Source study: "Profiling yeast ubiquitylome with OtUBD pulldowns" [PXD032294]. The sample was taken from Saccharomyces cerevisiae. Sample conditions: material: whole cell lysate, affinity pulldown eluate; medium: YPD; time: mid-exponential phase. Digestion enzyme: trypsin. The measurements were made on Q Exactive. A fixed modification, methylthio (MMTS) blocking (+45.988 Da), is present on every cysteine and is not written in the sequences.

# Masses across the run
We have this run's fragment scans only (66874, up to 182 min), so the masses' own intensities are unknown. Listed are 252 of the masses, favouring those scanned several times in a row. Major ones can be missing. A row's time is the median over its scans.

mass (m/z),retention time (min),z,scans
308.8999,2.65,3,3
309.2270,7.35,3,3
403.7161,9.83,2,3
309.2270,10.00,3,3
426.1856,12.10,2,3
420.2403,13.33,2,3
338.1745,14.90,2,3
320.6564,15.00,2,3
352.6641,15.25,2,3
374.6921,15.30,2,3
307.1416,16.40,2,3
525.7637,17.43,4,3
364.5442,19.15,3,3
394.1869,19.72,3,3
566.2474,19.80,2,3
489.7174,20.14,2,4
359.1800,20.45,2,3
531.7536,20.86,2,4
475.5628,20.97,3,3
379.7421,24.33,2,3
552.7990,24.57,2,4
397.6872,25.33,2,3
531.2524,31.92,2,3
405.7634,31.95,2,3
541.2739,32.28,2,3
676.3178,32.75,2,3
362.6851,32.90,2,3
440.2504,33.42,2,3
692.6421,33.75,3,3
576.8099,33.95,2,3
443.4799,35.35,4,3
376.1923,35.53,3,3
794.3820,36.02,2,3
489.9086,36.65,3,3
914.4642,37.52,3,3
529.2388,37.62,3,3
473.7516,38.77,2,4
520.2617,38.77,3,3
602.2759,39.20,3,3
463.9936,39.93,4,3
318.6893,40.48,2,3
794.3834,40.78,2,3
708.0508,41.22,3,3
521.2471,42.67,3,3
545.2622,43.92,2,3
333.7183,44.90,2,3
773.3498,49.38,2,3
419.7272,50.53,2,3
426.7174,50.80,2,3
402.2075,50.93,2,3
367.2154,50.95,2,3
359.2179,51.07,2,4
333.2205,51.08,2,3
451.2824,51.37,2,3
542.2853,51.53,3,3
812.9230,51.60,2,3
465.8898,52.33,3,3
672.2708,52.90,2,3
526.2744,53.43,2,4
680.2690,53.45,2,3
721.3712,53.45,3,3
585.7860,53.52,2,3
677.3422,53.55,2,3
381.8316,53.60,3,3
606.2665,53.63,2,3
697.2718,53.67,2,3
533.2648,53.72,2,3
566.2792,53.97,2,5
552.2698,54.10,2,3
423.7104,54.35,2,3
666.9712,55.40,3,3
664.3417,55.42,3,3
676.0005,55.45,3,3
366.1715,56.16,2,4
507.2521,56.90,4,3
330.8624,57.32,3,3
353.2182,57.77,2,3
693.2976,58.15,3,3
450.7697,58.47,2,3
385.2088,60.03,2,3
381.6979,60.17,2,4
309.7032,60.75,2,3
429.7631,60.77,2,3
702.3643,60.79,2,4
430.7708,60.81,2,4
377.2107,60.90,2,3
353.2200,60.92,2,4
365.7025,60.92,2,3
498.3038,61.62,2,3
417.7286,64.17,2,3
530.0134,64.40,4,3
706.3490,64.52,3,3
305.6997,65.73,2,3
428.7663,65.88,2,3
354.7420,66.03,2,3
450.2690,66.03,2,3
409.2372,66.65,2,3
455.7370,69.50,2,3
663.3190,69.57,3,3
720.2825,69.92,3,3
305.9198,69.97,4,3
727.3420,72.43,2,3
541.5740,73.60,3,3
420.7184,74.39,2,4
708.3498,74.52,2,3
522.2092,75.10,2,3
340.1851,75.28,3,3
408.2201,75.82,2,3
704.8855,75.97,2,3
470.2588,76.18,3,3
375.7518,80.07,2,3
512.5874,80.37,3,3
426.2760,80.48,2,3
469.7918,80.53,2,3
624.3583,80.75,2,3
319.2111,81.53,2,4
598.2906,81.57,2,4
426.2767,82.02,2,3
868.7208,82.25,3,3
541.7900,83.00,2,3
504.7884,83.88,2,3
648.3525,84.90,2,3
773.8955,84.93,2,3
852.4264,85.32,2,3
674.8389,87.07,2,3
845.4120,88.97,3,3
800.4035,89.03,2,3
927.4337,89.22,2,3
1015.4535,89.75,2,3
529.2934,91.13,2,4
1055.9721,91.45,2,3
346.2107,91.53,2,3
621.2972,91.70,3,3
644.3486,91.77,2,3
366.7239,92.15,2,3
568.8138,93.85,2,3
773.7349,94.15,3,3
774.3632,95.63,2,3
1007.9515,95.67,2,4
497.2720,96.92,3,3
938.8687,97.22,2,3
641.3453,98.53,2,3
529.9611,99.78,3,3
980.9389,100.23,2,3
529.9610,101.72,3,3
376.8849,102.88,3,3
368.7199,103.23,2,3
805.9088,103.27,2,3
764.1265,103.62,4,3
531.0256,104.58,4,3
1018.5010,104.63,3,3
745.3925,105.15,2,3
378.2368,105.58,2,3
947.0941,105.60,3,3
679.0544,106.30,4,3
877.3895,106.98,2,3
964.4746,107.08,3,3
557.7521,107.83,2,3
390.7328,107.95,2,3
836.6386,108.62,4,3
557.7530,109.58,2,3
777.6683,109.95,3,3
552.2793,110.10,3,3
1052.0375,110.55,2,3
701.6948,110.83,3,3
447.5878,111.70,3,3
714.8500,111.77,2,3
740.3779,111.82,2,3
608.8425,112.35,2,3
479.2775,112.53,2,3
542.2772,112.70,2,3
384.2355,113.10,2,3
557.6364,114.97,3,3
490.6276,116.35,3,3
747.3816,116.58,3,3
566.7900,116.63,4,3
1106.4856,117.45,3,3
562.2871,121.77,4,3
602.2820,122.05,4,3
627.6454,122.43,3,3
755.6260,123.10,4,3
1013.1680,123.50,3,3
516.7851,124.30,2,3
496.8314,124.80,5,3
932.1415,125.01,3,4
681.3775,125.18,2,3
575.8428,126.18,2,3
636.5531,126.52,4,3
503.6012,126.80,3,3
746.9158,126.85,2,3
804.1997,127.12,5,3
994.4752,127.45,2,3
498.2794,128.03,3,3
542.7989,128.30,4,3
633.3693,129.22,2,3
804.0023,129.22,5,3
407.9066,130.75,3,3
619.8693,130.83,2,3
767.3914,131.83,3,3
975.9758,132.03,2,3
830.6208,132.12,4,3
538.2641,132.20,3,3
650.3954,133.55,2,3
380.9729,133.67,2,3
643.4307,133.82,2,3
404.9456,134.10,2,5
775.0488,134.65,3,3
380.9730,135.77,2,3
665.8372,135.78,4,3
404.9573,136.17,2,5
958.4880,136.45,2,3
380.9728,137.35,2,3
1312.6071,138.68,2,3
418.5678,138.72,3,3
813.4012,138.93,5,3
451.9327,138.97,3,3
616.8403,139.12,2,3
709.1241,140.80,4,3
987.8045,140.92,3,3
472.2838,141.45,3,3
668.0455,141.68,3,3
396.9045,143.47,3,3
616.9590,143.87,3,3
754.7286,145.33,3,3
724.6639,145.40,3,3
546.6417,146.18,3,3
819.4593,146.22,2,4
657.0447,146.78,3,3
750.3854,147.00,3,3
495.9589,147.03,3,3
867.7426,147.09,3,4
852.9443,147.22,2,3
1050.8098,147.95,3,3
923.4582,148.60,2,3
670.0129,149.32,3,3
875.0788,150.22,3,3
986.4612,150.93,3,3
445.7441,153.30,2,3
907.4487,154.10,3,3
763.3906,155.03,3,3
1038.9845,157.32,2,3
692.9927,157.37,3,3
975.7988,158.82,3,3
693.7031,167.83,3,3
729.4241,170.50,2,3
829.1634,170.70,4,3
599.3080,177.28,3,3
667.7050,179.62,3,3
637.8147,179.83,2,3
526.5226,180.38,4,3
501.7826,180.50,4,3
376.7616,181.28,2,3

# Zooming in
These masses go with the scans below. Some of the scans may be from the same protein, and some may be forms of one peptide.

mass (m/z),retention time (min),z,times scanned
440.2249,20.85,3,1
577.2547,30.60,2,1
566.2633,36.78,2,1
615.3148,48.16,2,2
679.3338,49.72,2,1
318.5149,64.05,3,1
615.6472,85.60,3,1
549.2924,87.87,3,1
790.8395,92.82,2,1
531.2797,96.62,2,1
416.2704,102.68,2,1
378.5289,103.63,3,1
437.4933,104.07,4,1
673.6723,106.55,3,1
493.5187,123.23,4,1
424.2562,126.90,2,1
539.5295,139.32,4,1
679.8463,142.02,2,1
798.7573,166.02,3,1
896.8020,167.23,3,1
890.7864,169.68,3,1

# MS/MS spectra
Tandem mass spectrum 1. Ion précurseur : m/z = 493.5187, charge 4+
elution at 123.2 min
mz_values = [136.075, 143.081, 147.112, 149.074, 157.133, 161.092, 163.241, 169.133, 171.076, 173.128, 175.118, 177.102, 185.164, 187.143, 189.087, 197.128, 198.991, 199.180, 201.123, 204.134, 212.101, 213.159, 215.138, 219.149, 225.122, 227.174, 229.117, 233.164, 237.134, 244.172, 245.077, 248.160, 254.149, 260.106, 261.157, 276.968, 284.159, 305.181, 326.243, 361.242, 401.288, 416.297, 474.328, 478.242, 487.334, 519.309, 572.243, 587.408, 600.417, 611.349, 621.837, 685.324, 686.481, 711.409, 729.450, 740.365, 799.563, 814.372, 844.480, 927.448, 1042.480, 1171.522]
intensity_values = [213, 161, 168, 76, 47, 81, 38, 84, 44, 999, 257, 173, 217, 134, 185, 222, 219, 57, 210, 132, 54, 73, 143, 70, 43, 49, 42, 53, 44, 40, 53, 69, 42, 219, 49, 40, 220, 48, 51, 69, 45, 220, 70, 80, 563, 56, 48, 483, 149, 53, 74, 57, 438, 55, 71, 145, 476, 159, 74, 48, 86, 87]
ID: SIGFEHTIELDELAIKR (0.90)
Fragment ions: a2 at 173.128; y4 at 487.334; y1 at 175.118; y3 at 416.297; b2 at 201.123; y5 at 600.417; y7 at 844.480; y4^2 at 244.172
Likely co-fragmented peptide: STLVLLLTK (2+, m/z 494.33): y1 at 147.112; b2 at 189.087; y2 at 248.160; y3 at 361.242; y4 at 474.328; y5 at 587.408; y6 at 686.481; y7 at 799.563

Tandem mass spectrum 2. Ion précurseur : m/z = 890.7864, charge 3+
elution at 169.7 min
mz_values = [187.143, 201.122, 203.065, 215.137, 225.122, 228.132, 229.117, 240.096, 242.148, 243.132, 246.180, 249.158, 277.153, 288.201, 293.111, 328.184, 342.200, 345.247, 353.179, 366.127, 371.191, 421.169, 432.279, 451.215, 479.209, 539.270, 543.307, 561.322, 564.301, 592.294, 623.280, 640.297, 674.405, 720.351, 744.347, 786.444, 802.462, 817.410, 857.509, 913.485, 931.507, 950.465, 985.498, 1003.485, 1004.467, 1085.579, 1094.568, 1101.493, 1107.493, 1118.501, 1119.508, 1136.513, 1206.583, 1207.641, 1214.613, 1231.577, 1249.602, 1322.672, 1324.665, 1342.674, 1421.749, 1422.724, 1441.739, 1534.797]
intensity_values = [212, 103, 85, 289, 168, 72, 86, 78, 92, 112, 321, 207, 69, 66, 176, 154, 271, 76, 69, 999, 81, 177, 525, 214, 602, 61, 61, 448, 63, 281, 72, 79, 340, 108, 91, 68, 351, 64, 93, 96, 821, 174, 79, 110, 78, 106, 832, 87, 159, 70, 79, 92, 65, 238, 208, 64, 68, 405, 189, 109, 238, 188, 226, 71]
ID: SDYILQNNSTLVDLYEQIESVVK (0.99)
Fragment ions: b3 at 366.127; y9 at 1094.568; y8 at 931.507; b4 at 479.209; y4 at 432.279; y5 at 561.322; y11 at 1322.672; y7 at 802.462; y6 at 674.405; y2 at 246.180; internal TL at 215.137; b5 at 592.294; y10 at 1207.641; y12 at 1421.749; a4 at 451.215; internal TL-28 at 187.143; internal YI-28 at 249.158; internal YEQ at 421.169; internal YE at 293.111; internal IE-18 at 225.122; internal LVD at 328.184; internal IE at 243.132; b6 at 720.351; internal DL-28 at 201.122; y8-18 at 913.485; internal LQ at 242.148; b10 at 1136.513; internal DL at 229.117; b2 at 203.065; internal EQI at 371.191; b10-18+i at 1119.508; y3 at 345.247; b10-18 at 1118.501; internal EQI-18 at 353.179; internal YI at 277.153; b11 at 1249.602; b11-18 at 1231.577; a5 at 564.301; y9-17^2 at 539.270; y5-18 at 543.307

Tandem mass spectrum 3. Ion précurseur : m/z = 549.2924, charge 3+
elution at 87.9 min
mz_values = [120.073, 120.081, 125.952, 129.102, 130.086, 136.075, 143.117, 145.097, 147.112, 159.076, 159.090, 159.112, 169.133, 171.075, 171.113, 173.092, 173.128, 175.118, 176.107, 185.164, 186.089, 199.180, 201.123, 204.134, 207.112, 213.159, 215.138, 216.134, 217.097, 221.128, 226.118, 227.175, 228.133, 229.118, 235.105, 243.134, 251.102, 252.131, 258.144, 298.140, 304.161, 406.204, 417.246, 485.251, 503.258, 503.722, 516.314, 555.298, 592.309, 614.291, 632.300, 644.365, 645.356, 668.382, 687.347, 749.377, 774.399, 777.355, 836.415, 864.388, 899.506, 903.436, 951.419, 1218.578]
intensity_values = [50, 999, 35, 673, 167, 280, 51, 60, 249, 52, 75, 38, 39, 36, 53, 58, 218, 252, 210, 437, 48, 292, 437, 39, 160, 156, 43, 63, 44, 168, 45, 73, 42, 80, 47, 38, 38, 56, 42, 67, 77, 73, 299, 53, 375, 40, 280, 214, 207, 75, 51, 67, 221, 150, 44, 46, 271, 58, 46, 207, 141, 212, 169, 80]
ID: LVSKDTVEEEVLER (0.99)
Fragment ions: a2 at 185.164; y3 at 417.246; y4 at 516.314; y6 at 774.399; y1 at 175.118; y5 at 645.356; y7 at 903.436; b2 at 213.159; y10 at 1218.578; y2 at 304.161; b6 at 644.365

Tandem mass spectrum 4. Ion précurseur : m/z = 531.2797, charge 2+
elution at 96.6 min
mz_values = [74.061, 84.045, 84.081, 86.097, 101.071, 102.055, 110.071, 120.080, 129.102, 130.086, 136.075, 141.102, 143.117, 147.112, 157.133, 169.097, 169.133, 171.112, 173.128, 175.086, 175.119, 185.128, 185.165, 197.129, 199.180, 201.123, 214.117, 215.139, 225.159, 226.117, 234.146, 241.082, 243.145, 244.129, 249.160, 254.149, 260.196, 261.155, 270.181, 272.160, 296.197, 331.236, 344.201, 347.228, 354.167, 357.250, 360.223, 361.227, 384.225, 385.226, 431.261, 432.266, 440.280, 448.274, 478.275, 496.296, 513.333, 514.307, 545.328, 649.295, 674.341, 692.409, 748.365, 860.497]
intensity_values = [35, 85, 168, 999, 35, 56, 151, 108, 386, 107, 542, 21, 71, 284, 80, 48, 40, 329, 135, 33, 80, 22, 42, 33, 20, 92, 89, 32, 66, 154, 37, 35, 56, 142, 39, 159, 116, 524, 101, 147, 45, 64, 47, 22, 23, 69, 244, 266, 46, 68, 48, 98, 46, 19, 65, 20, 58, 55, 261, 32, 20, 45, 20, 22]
ID: (pyro)-QELYPTLSK (0.99)
Fragment ions: imm L/I at 86.097; imm Y at 136.075; y1-18 at 129.102; y1 at 147.112; y5 at 545.328; imm K-17 at 84.081; y1-17 at 130.086; a1 at 84.045; imm E at 102.055; y2 at 234.146; imm T at 74.061; imm Q at 101.071; b2 at 241.082; b3 at 354.167; y3 at 347.228; y4 at 448.274

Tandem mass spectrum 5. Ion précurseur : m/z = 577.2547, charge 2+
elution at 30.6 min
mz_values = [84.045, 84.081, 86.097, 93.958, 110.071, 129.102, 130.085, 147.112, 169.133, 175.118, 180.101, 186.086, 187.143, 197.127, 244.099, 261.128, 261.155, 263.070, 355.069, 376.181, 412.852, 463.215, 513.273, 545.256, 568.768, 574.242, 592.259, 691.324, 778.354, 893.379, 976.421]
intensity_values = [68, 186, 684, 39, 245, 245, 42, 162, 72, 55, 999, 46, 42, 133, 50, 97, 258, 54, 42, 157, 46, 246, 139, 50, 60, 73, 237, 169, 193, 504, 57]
ID: LM(ox)DSVESN(deam)GGK (0.99)
Fragment ions: imm L/I at 86.097; y9 at 893.379; y3 at 261.155; y5 at 463.215; y1-18 at 129.102; y6 at 592.259; y8 at 778.354; imm K-17 at 84.081; y7 at 691.324; y1 at 147.112; y4 at 376.181; b2-64 at 197.127; b2 at 261.128; y6-18 at 574.242; imm E-18 at 84.045; y10-64 at 976.421; internal M(ox)D at 263.070; parent-64^2 at 545.256; y1-17 at 130.085

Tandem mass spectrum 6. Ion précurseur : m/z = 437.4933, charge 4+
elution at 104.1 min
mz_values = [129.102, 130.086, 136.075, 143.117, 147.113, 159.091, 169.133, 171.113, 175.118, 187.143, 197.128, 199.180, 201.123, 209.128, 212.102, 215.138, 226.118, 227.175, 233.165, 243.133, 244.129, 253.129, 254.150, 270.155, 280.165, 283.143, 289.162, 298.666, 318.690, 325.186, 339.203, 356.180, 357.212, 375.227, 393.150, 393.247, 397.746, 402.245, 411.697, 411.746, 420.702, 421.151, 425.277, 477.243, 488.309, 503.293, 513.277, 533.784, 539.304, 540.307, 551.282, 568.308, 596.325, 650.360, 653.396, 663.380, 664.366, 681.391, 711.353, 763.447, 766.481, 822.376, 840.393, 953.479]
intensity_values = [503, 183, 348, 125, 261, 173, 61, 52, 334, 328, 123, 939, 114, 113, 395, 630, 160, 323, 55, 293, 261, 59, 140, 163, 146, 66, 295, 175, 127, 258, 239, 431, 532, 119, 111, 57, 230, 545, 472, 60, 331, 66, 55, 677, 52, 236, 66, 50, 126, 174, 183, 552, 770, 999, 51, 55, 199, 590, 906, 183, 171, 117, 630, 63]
ID: DKIPNLLLEDGHLNR (0.99)
Fragment ions: internal LL-28 at 199.180; y6 at 711.353; y5 at 596.325; y8^2 at 477.243; internal LE-28 at 215.138; y7 at 840.393; b6 at 681.391; b5 at 568.308; y3 at 402.245; b3 at 357.212; y7-18^2 at 411.697; y6^2 at 356.180; internal PN at 212.102; y1 at 175.118; y7^2 at 420.702; internal LL at 227.175; y2 at 289.162; internal LE at 243.133; b2 at 244.129; internal IPN at 325.186; b3-18 at 339.203; b7^2 at 397.746; b6-17 at 664.366; b5-17 at 551.282; y5^2 at 298.666; y4^2 at 270.155; b2-18 at 226.118; y4 at 539.304; y7-18 at 822.376; y8 at 953.479; b6-18 at 663.380; a6 at 653.396; y9^2 at 533.784

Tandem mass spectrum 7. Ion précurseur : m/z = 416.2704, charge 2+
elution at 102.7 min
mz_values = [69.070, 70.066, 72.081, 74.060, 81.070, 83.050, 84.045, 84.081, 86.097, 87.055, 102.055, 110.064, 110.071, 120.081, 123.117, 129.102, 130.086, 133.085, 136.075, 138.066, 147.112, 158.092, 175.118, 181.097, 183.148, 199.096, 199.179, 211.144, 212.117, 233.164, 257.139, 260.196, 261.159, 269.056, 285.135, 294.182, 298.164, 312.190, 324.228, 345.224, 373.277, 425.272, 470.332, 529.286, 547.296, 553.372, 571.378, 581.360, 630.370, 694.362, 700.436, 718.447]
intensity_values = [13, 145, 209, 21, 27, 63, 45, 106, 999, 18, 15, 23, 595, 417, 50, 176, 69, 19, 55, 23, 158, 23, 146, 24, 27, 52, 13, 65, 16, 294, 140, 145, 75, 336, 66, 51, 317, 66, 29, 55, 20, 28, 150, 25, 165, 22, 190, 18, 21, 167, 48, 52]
ID: IFTPLLK (0.75); alternatively LFTPILK (0.20)
The I/L forms fit the peaks equally well.
Fragment ions for the leading candidate: imm L/I at 86.097; imm F at 120.081; a2 at 233.164; y5 at 571.378; y1-18 at 129.102; y1 at 147.112; y4 at 470.332; y2 at 260.196; imm P at 70.066; imm K-17 at 84.081; b2 at 261.159; y1-17 at 130.086; internal TPL at 312.190; internal PL at 211.144; y6 at 718.447; internal TPL-18 at 294.182; y6-18 at 700.436; internal PLL at 324.228; internal TPLL at 425.272; internal PL-28 at 183.148; y5-18 at 553.372; imm T at 74.060; y3 at 373.277

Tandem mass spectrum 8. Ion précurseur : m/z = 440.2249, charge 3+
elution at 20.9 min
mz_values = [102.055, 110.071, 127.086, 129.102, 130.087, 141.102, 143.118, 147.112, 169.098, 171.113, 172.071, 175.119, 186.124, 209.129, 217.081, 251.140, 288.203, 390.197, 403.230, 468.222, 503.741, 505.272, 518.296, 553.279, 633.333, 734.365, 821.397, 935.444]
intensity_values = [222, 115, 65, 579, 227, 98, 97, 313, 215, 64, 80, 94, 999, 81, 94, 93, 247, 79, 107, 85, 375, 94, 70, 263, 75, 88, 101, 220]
ID: NVVANSTDKNEK (0.99)
Fragment ions: a2 at 186.124; y1-18 at 129.102; y9^2 at 503.741; y1 at 147.112; y10^2 at 553.279; y1-17 at 130.087; imm E at 102.055; y8 at 935.444; y7 at 821.397; internal VA-28 at 143.118; internal TD at 217.081; y4-17^2 at 251.140; y6 at 734.365; y8^2 at 468.222; y3 at 390.197; y4 at 518.296; internal VA at 171.113

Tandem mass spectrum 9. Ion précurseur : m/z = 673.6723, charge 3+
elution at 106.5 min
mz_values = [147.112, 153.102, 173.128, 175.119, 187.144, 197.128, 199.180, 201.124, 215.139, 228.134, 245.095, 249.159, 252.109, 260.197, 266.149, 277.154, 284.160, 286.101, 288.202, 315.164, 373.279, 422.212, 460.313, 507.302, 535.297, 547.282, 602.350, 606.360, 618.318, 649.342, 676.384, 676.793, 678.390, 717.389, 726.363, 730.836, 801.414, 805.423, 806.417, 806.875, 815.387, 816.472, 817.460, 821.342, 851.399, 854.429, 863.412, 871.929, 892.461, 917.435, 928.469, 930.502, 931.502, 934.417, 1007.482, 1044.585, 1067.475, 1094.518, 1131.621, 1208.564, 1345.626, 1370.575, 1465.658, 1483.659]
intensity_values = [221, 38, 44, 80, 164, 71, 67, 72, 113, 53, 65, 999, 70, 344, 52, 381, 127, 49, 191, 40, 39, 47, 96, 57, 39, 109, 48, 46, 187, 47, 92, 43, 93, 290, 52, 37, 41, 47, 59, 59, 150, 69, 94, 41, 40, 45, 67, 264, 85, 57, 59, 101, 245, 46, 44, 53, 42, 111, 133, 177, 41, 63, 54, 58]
ID: YLLGLNHNSDSESESILK (0.99)
Fragment ions: a2 at 249.159; b2 at 277.154; y2 at 260.197; y16^2 at 871.929; y1 at 147.112; y11 at 1208.564; y3^2 at 187.144; y15^2 at 815.387; y10 at 1094.518; y4 at 460.313; y6 at 676.384; y8 at 892.461; internal SI at 201.124; internal NH at 252.109; y16-17^2 at 863.412; y15-17^2 at 806.875; y17^2 at 928.469; internal LN at 228.134; internal GLNH at 422.212; y7 at 805.423; y9 at 1007.482; internal SI-28 at 173.128; y12 at 1345.626; y3 at 373.279

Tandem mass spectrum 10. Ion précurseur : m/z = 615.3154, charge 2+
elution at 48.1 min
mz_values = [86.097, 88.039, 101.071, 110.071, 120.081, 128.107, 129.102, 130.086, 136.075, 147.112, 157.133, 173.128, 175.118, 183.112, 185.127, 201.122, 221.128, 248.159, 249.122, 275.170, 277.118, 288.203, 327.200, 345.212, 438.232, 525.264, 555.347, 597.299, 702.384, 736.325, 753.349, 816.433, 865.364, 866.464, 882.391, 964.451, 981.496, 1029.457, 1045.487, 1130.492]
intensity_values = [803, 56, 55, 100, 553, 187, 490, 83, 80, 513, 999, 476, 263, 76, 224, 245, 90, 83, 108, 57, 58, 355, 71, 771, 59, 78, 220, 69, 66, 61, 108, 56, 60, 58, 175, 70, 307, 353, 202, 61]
ID: AIDNNM(ox)PLPTK (0.99)
Fragment ions: a2 at 157.133; imm L/I at 86.097; y3 at 345.212; y1 at 147.112; y1-18 at 129.102; y9-64 at 981.496; b2 at 185.127; y5 at 555.347; y9 at 1045.487; y1-17 at 130.086; y2 at 248.159; y3-18 at 327.200; b9-18 at 964.451; y6 at 702.384; y8-64 at 866.464; imm D at 88.039

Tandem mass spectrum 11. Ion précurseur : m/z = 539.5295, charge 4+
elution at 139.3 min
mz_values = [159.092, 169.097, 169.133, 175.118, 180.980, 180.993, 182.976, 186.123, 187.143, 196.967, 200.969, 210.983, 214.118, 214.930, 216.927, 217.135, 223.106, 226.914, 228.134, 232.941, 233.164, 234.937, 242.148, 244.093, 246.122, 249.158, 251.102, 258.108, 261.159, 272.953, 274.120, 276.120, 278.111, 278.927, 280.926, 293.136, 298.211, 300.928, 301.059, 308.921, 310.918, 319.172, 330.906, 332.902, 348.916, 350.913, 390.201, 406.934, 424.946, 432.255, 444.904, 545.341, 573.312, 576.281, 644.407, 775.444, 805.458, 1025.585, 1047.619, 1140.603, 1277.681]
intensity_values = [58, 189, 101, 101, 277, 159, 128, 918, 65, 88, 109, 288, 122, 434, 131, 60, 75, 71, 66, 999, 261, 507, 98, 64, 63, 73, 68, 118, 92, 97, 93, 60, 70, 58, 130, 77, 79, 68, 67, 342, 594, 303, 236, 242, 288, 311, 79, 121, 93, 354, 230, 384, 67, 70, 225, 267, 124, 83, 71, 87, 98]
ID: NVYSATELHDHLMVLLGSR (0.99)
Fragment ions: a2 at 186.123; y5 at 545.341; y4 at 432.255; y3 at 319.172; y7 at 775.444; y6 at 644.407; b2 at 214.118; y1 at 175.118; y11 at 1277.681; y9 at 1025.585

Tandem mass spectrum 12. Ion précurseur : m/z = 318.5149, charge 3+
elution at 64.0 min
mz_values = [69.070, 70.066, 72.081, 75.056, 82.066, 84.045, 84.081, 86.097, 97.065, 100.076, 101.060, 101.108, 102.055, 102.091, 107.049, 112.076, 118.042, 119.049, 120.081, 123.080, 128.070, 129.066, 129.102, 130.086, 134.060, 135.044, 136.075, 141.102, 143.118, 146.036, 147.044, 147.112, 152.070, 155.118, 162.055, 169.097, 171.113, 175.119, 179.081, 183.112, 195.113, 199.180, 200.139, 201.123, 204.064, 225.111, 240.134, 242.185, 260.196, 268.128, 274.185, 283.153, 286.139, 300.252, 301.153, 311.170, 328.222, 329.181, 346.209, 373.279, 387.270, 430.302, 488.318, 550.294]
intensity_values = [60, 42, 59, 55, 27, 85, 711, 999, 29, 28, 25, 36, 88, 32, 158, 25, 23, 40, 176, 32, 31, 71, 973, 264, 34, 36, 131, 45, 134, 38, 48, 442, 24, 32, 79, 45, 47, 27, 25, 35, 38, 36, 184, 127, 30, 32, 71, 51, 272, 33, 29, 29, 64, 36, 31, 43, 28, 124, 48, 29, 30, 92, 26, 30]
ID: KIFGVCLK (0.25); alternatively other (0.75)
Fragment ions: imm L/I at 86.097; y1-18 at 129.102; imm K-17 at 84.081; y1 at 147.112; y2 at 260.196; y1-17 at 130.086; imm F at 120.081; imm V at 72.081; b2 at 242.185; a1 at 101.108

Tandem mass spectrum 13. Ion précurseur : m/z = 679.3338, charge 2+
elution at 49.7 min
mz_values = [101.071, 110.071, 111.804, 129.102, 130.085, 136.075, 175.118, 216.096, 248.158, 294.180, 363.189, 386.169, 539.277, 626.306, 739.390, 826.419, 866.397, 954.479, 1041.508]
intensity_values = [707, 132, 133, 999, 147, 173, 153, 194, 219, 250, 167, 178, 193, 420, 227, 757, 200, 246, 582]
ID: TSQSQSLSGSTFK (0.99)
Fragment ions: y1-18 at 129.102; y8 at 826.419; imm Q at 101.071; y10 at 1041.508; y6 at 626.306; y2 at 294.180; y9 at 954.479; y7 at 739.390; internal SQ at 216.096; y5 at 539.277; y1-17 at 130.085

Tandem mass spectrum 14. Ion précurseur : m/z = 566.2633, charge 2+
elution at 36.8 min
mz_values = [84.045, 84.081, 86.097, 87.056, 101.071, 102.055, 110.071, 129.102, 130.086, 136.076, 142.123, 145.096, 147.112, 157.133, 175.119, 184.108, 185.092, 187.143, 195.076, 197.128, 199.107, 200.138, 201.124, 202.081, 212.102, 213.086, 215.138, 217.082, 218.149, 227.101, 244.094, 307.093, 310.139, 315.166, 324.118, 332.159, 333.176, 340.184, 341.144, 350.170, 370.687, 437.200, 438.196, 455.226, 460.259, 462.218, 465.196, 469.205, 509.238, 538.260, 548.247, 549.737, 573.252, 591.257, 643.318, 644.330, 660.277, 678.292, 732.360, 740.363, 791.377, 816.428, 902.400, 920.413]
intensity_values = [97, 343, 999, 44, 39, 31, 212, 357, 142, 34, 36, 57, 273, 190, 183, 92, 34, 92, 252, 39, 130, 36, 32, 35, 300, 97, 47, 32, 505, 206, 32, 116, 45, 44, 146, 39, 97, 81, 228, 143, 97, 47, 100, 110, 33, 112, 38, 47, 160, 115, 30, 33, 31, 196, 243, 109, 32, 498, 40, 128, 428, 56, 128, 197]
ID: NPELSEEDAK (0.99)
Fragment ions: imm L/I at 86.097; y2 at 218.149; y6 at 678.292; y7 at 791.377; y1-18 at 129.102; imm K-17 at 84.081; b2 at 212.102; y1 at 147.112; b2-17 at 195.076; b3 at 341.144; internal PE at 227.101; y8 at 920.413; y5 at 591.257; y9^2 at 509.238; b3-17 at 324.118; y1-17 at 130.086; internal PE-28 at 199.107; y8-18 at 902.400; y4 at 462.218; imm E-18 at 84.045; y3 at 333.176; a2 at 184.108; internal PEL at 340.184; b4-17 at 437.200; a1 at 87.056; y3-18 at 315.166; y2-18 at 200.138; internal SE at 217.082; y6-18 at 660.277; y2-17 at 201.124; y5-18 at 573.252; imm E at 102.055

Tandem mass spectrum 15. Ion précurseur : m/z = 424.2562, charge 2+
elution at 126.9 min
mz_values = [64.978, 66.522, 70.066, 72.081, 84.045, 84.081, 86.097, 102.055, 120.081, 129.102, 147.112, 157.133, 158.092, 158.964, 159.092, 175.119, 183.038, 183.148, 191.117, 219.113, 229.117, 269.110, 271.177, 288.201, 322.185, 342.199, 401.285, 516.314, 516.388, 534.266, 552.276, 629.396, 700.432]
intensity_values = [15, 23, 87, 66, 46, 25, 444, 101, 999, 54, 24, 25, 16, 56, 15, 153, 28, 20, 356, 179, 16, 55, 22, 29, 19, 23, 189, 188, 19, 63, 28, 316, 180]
ID: FALDLLR (0.99)
Fragment ions: imm F at 120.081; imm L/I at 86.097; a2 at 191.117; y5 at 629.396; y3 at 401.285; y4 at 516.314; y6 at 700.432; b2 at 219.113; y1 at 175.119; y2 at 288.201; internal LDL at 342.199; y2-17 at 271.177; y1-17 at 158.092; internal LD at 229.117

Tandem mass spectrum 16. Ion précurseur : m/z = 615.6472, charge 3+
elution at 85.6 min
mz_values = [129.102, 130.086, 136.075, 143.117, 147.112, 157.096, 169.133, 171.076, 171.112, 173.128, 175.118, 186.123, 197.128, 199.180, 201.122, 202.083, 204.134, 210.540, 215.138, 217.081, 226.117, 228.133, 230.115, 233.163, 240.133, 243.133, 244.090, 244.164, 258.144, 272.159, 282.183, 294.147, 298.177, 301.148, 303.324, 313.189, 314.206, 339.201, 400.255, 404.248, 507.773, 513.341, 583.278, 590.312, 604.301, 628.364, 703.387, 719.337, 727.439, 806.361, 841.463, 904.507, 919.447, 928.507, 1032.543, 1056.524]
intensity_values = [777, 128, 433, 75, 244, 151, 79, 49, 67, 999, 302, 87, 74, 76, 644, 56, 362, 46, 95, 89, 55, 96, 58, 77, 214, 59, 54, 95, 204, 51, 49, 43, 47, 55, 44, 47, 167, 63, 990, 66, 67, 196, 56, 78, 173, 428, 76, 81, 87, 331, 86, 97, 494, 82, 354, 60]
ID: GVTVTDESGASNVDIPVGK (0.99)
Fragment ions: y4 at 400.255; a2 at 129.102; y6 at 628.364; y2 at 204.134; y1 at 147.112; b3-18 at 240.133; b3 at 258.144; y5 at 513.341; b2 at 157.096; y1-17 at 130.086; y7 at 727.439; y2-18 at 186.123; y9 at 928.507; b4-18 at 339.201; internal SNV at 301.148

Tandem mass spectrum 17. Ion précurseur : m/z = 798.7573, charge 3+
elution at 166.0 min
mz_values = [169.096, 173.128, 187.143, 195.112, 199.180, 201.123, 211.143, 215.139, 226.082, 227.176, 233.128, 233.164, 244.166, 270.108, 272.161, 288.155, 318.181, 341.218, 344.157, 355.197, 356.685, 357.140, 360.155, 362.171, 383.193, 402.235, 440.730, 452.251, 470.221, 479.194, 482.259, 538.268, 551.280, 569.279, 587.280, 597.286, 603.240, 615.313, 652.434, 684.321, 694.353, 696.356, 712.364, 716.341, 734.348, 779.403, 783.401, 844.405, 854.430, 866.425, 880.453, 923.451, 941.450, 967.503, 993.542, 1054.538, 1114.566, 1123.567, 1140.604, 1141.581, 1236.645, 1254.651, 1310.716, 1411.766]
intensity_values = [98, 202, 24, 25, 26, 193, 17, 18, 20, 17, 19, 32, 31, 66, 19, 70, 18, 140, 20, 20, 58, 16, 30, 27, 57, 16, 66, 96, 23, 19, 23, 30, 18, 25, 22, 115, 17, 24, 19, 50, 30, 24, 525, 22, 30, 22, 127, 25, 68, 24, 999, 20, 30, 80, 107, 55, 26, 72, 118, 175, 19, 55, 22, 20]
ID: SLSPGDIVDVTGIFLPAPYTGFK (0.99)
Fragment ions: y8 at 880.453; y6 at 712.364; a2 at 173.128; b2 at 201.123; b12 at 1141.581; y7 at 783.401; y10 at 1140.604; internal PGDIVD at 597.286; y9 at 993.542; internal PA at 169.096; y4 at 452.251; b12-18 at 1123.567; b3 at 288.155; y8^2 at 440.730; internal PGD at 270.108; y6^2 at 356.685; y7-18^2 at 383.193; b13 at 1254.651; y6-18 at 694.353; internal PYT at 362.171; b9-18 at 866.425; y5 at 615.313; internal PGDIV at 482.259; internal PAPYTG at 587.280; y12 at 1310.716; internal LSPG at 355.197; y13 at 1411.766; internal PYT-18 at 344.157; internal TGI at 272.161; b13-18 at 1236.645; internal GIF at 318.181; internal LP at 211.143; internal SPGD at 357.140

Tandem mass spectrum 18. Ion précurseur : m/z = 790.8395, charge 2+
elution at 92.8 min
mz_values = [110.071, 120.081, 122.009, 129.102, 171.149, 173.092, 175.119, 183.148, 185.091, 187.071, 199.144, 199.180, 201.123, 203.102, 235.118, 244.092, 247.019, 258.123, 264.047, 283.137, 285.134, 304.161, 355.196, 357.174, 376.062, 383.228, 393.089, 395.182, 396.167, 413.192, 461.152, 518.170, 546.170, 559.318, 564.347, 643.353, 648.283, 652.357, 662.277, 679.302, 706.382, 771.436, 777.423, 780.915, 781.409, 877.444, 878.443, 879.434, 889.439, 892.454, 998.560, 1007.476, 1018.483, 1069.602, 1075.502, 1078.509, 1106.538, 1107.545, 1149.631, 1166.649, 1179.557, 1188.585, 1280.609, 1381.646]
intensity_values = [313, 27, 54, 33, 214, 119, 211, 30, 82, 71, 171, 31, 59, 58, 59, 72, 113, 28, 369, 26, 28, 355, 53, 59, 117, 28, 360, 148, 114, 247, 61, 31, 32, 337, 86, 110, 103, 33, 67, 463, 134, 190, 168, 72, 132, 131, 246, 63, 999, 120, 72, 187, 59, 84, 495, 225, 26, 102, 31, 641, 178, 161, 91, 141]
ID: CNELGEPIPYDER (0.99)
Fragment ions: y7 at 889.439; y9 at 1075.502; y5 at 679.302; b2 at 264.047; b3 at 393.089; y2 at 304.161; y1 at 175.119; y10 at 1188.585; b3-17 at 376.062; b2-17 at 247.019; y5-17 at 662.277; internal NEL at 357.174; y8 at 1018.483; a1 at 122.009; b5-17 at 546.170

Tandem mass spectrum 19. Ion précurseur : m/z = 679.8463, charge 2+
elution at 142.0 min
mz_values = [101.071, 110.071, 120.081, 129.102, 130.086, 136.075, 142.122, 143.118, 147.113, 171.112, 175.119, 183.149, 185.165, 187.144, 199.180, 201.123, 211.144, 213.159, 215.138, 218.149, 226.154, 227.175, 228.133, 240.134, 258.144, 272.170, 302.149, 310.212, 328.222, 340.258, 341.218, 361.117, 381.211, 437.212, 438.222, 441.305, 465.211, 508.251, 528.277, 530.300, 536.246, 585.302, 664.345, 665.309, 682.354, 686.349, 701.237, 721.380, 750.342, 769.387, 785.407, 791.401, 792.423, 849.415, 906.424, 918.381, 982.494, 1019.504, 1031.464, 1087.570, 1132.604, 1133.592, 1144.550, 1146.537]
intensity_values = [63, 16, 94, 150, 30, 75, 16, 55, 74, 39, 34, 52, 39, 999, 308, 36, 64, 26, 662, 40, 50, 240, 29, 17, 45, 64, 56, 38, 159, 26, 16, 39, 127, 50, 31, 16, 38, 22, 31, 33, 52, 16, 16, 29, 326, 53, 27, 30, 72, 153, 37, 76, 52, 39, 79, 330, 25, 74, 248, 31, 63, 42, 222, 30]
ID: TIILCSPGFYAK (0.99)
Fragment ions: a2 at 187.144; b2 at 215.138; y8 at 918.381; y6 at 682.354; internal II-28 at 199.180; y9 at 1031.464; internal II at 227.175; y10 at 1144.550; b3 at 328.222; y7 at 769.387; y1-18 at 129.102; y3 at 381.211; imm F at 120.081; imm Y at 136.075; y1 at 147.113; internal PGF at 302.149; internal PGFYA at 536.246; y2 at 218.149; b3-18 at 310.212; internal PGFY at 465.211; y2-17 at 201.123; y4 at 528.277; y1-17 at 130.086; internal IIL at 340.258; b4 at 441.305; y5 at 585.302

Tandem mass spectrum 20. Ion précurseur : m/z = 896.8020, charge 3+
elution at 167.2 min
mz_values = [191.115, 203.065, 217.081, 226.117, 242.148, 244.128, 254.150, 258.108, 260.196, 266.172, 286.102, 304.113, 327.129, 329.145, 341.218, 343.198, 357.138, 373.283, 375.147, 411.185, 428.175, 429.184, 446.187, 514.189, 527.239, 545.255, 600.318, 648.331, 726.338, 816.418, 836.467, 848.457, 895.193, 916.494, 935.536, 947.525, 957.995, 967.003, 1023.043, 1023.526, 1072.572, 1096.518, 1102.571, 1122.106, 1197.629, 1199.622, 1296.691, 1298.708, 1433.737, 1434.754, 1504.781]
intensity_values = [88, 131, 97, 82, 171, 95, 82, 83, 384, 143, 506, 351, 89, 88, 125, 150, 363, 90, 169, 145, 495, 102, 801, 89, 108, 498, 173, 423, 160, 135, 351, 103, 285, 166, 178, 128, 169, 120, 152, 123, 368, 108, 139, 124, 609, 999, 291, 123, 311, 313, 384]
ID: SDTAAVVLQEGIAHVCLVTSSSTILK (0.99)
Fragment ions: b5 at 446.187; b3-18 at 286.102; b6 at 545.255; b5-18 at 428.175; y2 at 260.196; y14 at 1504.781; y20^2 at 1072.572; b4-18 at 357.138; b3 at 304.113; y8 at 836.467; y13 at 1433.737; y12 at 1296.691; y9 at 935.536; internal LQ at 242.148; b4 at 375.147; y19^2 at 1023.043; internal TAAV at 343.198; b2 at 203.065; internal VLQ at 341.218; y21^2 at 1122.106; b6-18 at 527.239; internal DT at 217.081; internal TAA at 244.128; y3 at 373.283; internal QE at 258.108; internal TAA-18 at 226.117

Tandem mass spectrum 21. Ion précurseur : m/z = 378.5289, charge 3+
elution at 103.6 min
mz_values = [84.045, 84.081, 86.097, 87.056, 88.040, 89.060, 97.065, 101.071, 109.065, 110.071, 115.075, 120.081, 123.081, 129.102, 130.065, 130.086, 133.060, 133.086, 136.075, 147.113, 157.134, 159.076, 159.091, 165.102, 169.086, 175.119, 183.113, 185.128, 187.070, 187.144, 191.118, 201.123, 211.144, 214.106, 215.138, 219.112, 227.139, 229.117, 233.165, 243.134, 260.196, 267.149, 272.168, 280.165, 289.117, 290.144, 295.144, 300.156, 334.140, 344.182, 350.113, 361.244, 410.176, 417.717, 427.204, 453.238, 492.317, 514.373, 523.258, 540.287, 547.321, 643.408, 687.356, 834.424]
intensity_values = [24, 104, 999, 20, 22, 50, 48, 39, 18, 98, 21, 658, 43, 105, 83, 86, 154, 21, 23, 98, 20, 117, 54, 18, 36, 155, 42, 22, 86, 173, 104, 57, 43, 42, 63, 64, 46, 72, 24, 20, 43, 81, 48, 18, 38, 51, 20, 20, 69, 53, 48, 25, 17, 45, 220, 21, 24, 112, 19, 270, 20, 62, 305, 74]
ID: LDAFFLHDR (0.99)
Fragment ions: imm L/I at 86.097; imm F at 120.081; y5 at 687.356; y4 at 540.287; y3 at 427.204; y1 at 175.119; internal DA-28 at 159.076; internal AF-28 at 191.118; imm H at 110.071; internal DA at 187.070; internal FF-28 at 267.149; y6 at 834.424; b2 at 229.117; internal DAF at 334.140; internal AF at 219.112; a2 at 201.123; y5^2 at 344.182; y2 at 290.144; y6^2 at 417.717; y3^2 at 214.106; imm D at 88.040; y7^2 at 453.238; internal FF at 295.144; b3 at 300.156; y4-17 at 523.258; y3-17 at 410.176

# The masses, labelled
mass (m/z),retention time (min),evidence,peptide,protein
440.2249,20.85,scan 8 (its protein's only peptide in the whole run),NVVANSTDKNEK,STU2 (rests on one peptide)
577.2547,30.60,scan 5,LM(ox)DSVESN(deam)GGK,DOM34
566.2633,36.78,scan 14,NPELSEEDAK,CAB5
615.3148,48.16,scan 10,AIDNNM(ox)PLPTK,MCM7
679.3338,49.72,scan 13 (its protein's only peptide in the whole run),TSQSQSLSGSTFK,SPL2 (rests on one peptide)
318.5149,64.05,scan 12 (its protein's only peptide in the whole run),KIFGVCLK (only a guess),"RED1, if the peptide is right (rests on one peptide)"
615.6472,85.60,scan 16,GVTVTDESGASNVDIPVGK,DOM34
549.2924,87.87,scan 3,LVSKDTVEEEVLER,CHD1
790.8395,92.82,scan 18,CNELGEPIPYDER,TNA1
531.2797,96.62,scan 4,(pyro)-QELYPTLSK,UTP20
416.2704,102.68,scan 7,IFTPLLK (I or L uncertain),ZWF1 (or a close relative)
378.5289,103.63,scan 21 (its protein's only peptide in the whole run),LDAFFLHDR,NTH2 (rests on one peptide)
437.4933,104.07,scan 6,DKIPNLLLEDGHLNR,CAB5
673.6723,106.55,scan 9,YLLGLNHNSDSESESILK,UTP20
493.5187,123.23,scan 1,SIGFEHTIELDELAIKR,UTP20
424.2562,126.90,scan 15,FALDLLR,UTP20
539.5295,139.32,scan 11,NVYSATELHDHLMVLLGSR,UTP20
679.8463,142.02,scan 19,TIILCSPGFYAK,DOM34
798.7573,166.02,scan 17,SLSPGDIVDVTGIFLPAPYTGFK,MCM7
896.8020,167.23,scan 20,SDTAAVVLQEGIAHVCLVTSSSTILK,DOM34
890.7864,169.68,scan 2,SDYILQNNSTLVDLYEQIESVVK,CAB5

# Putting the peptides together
- Scans 1, 4, 9, 11 and 15: 5 peptides of U3 small nucleolar RNA-associated protein 20 (UTP20, P35194). These scans cover residues 843-861, 1588-1596, 1796-1813, 1871-1877 and 2171-2187 of its 2493 residues.
- Scans 2, 6 and 14: 3 peptides of Dephospho-CoA kinase CAB5 (CAB5, Q03941). These scans cover residues 56-70, 151-160 and 176-198 of its 241 residues.
- Scans 5, 16, 19 and 20: 4 peptides of Protein DOM34 (DOM34, P33309). These scans cover residues 85-103, 140-165, 210-221 and 338-348 of its 386 residues.
- Scans 10 and 17: 2 peptides of DNA replication licensing factor MCM7 (MCM7, P38132). These scans cover residues 120-130 and 342-364 of its 845 residues.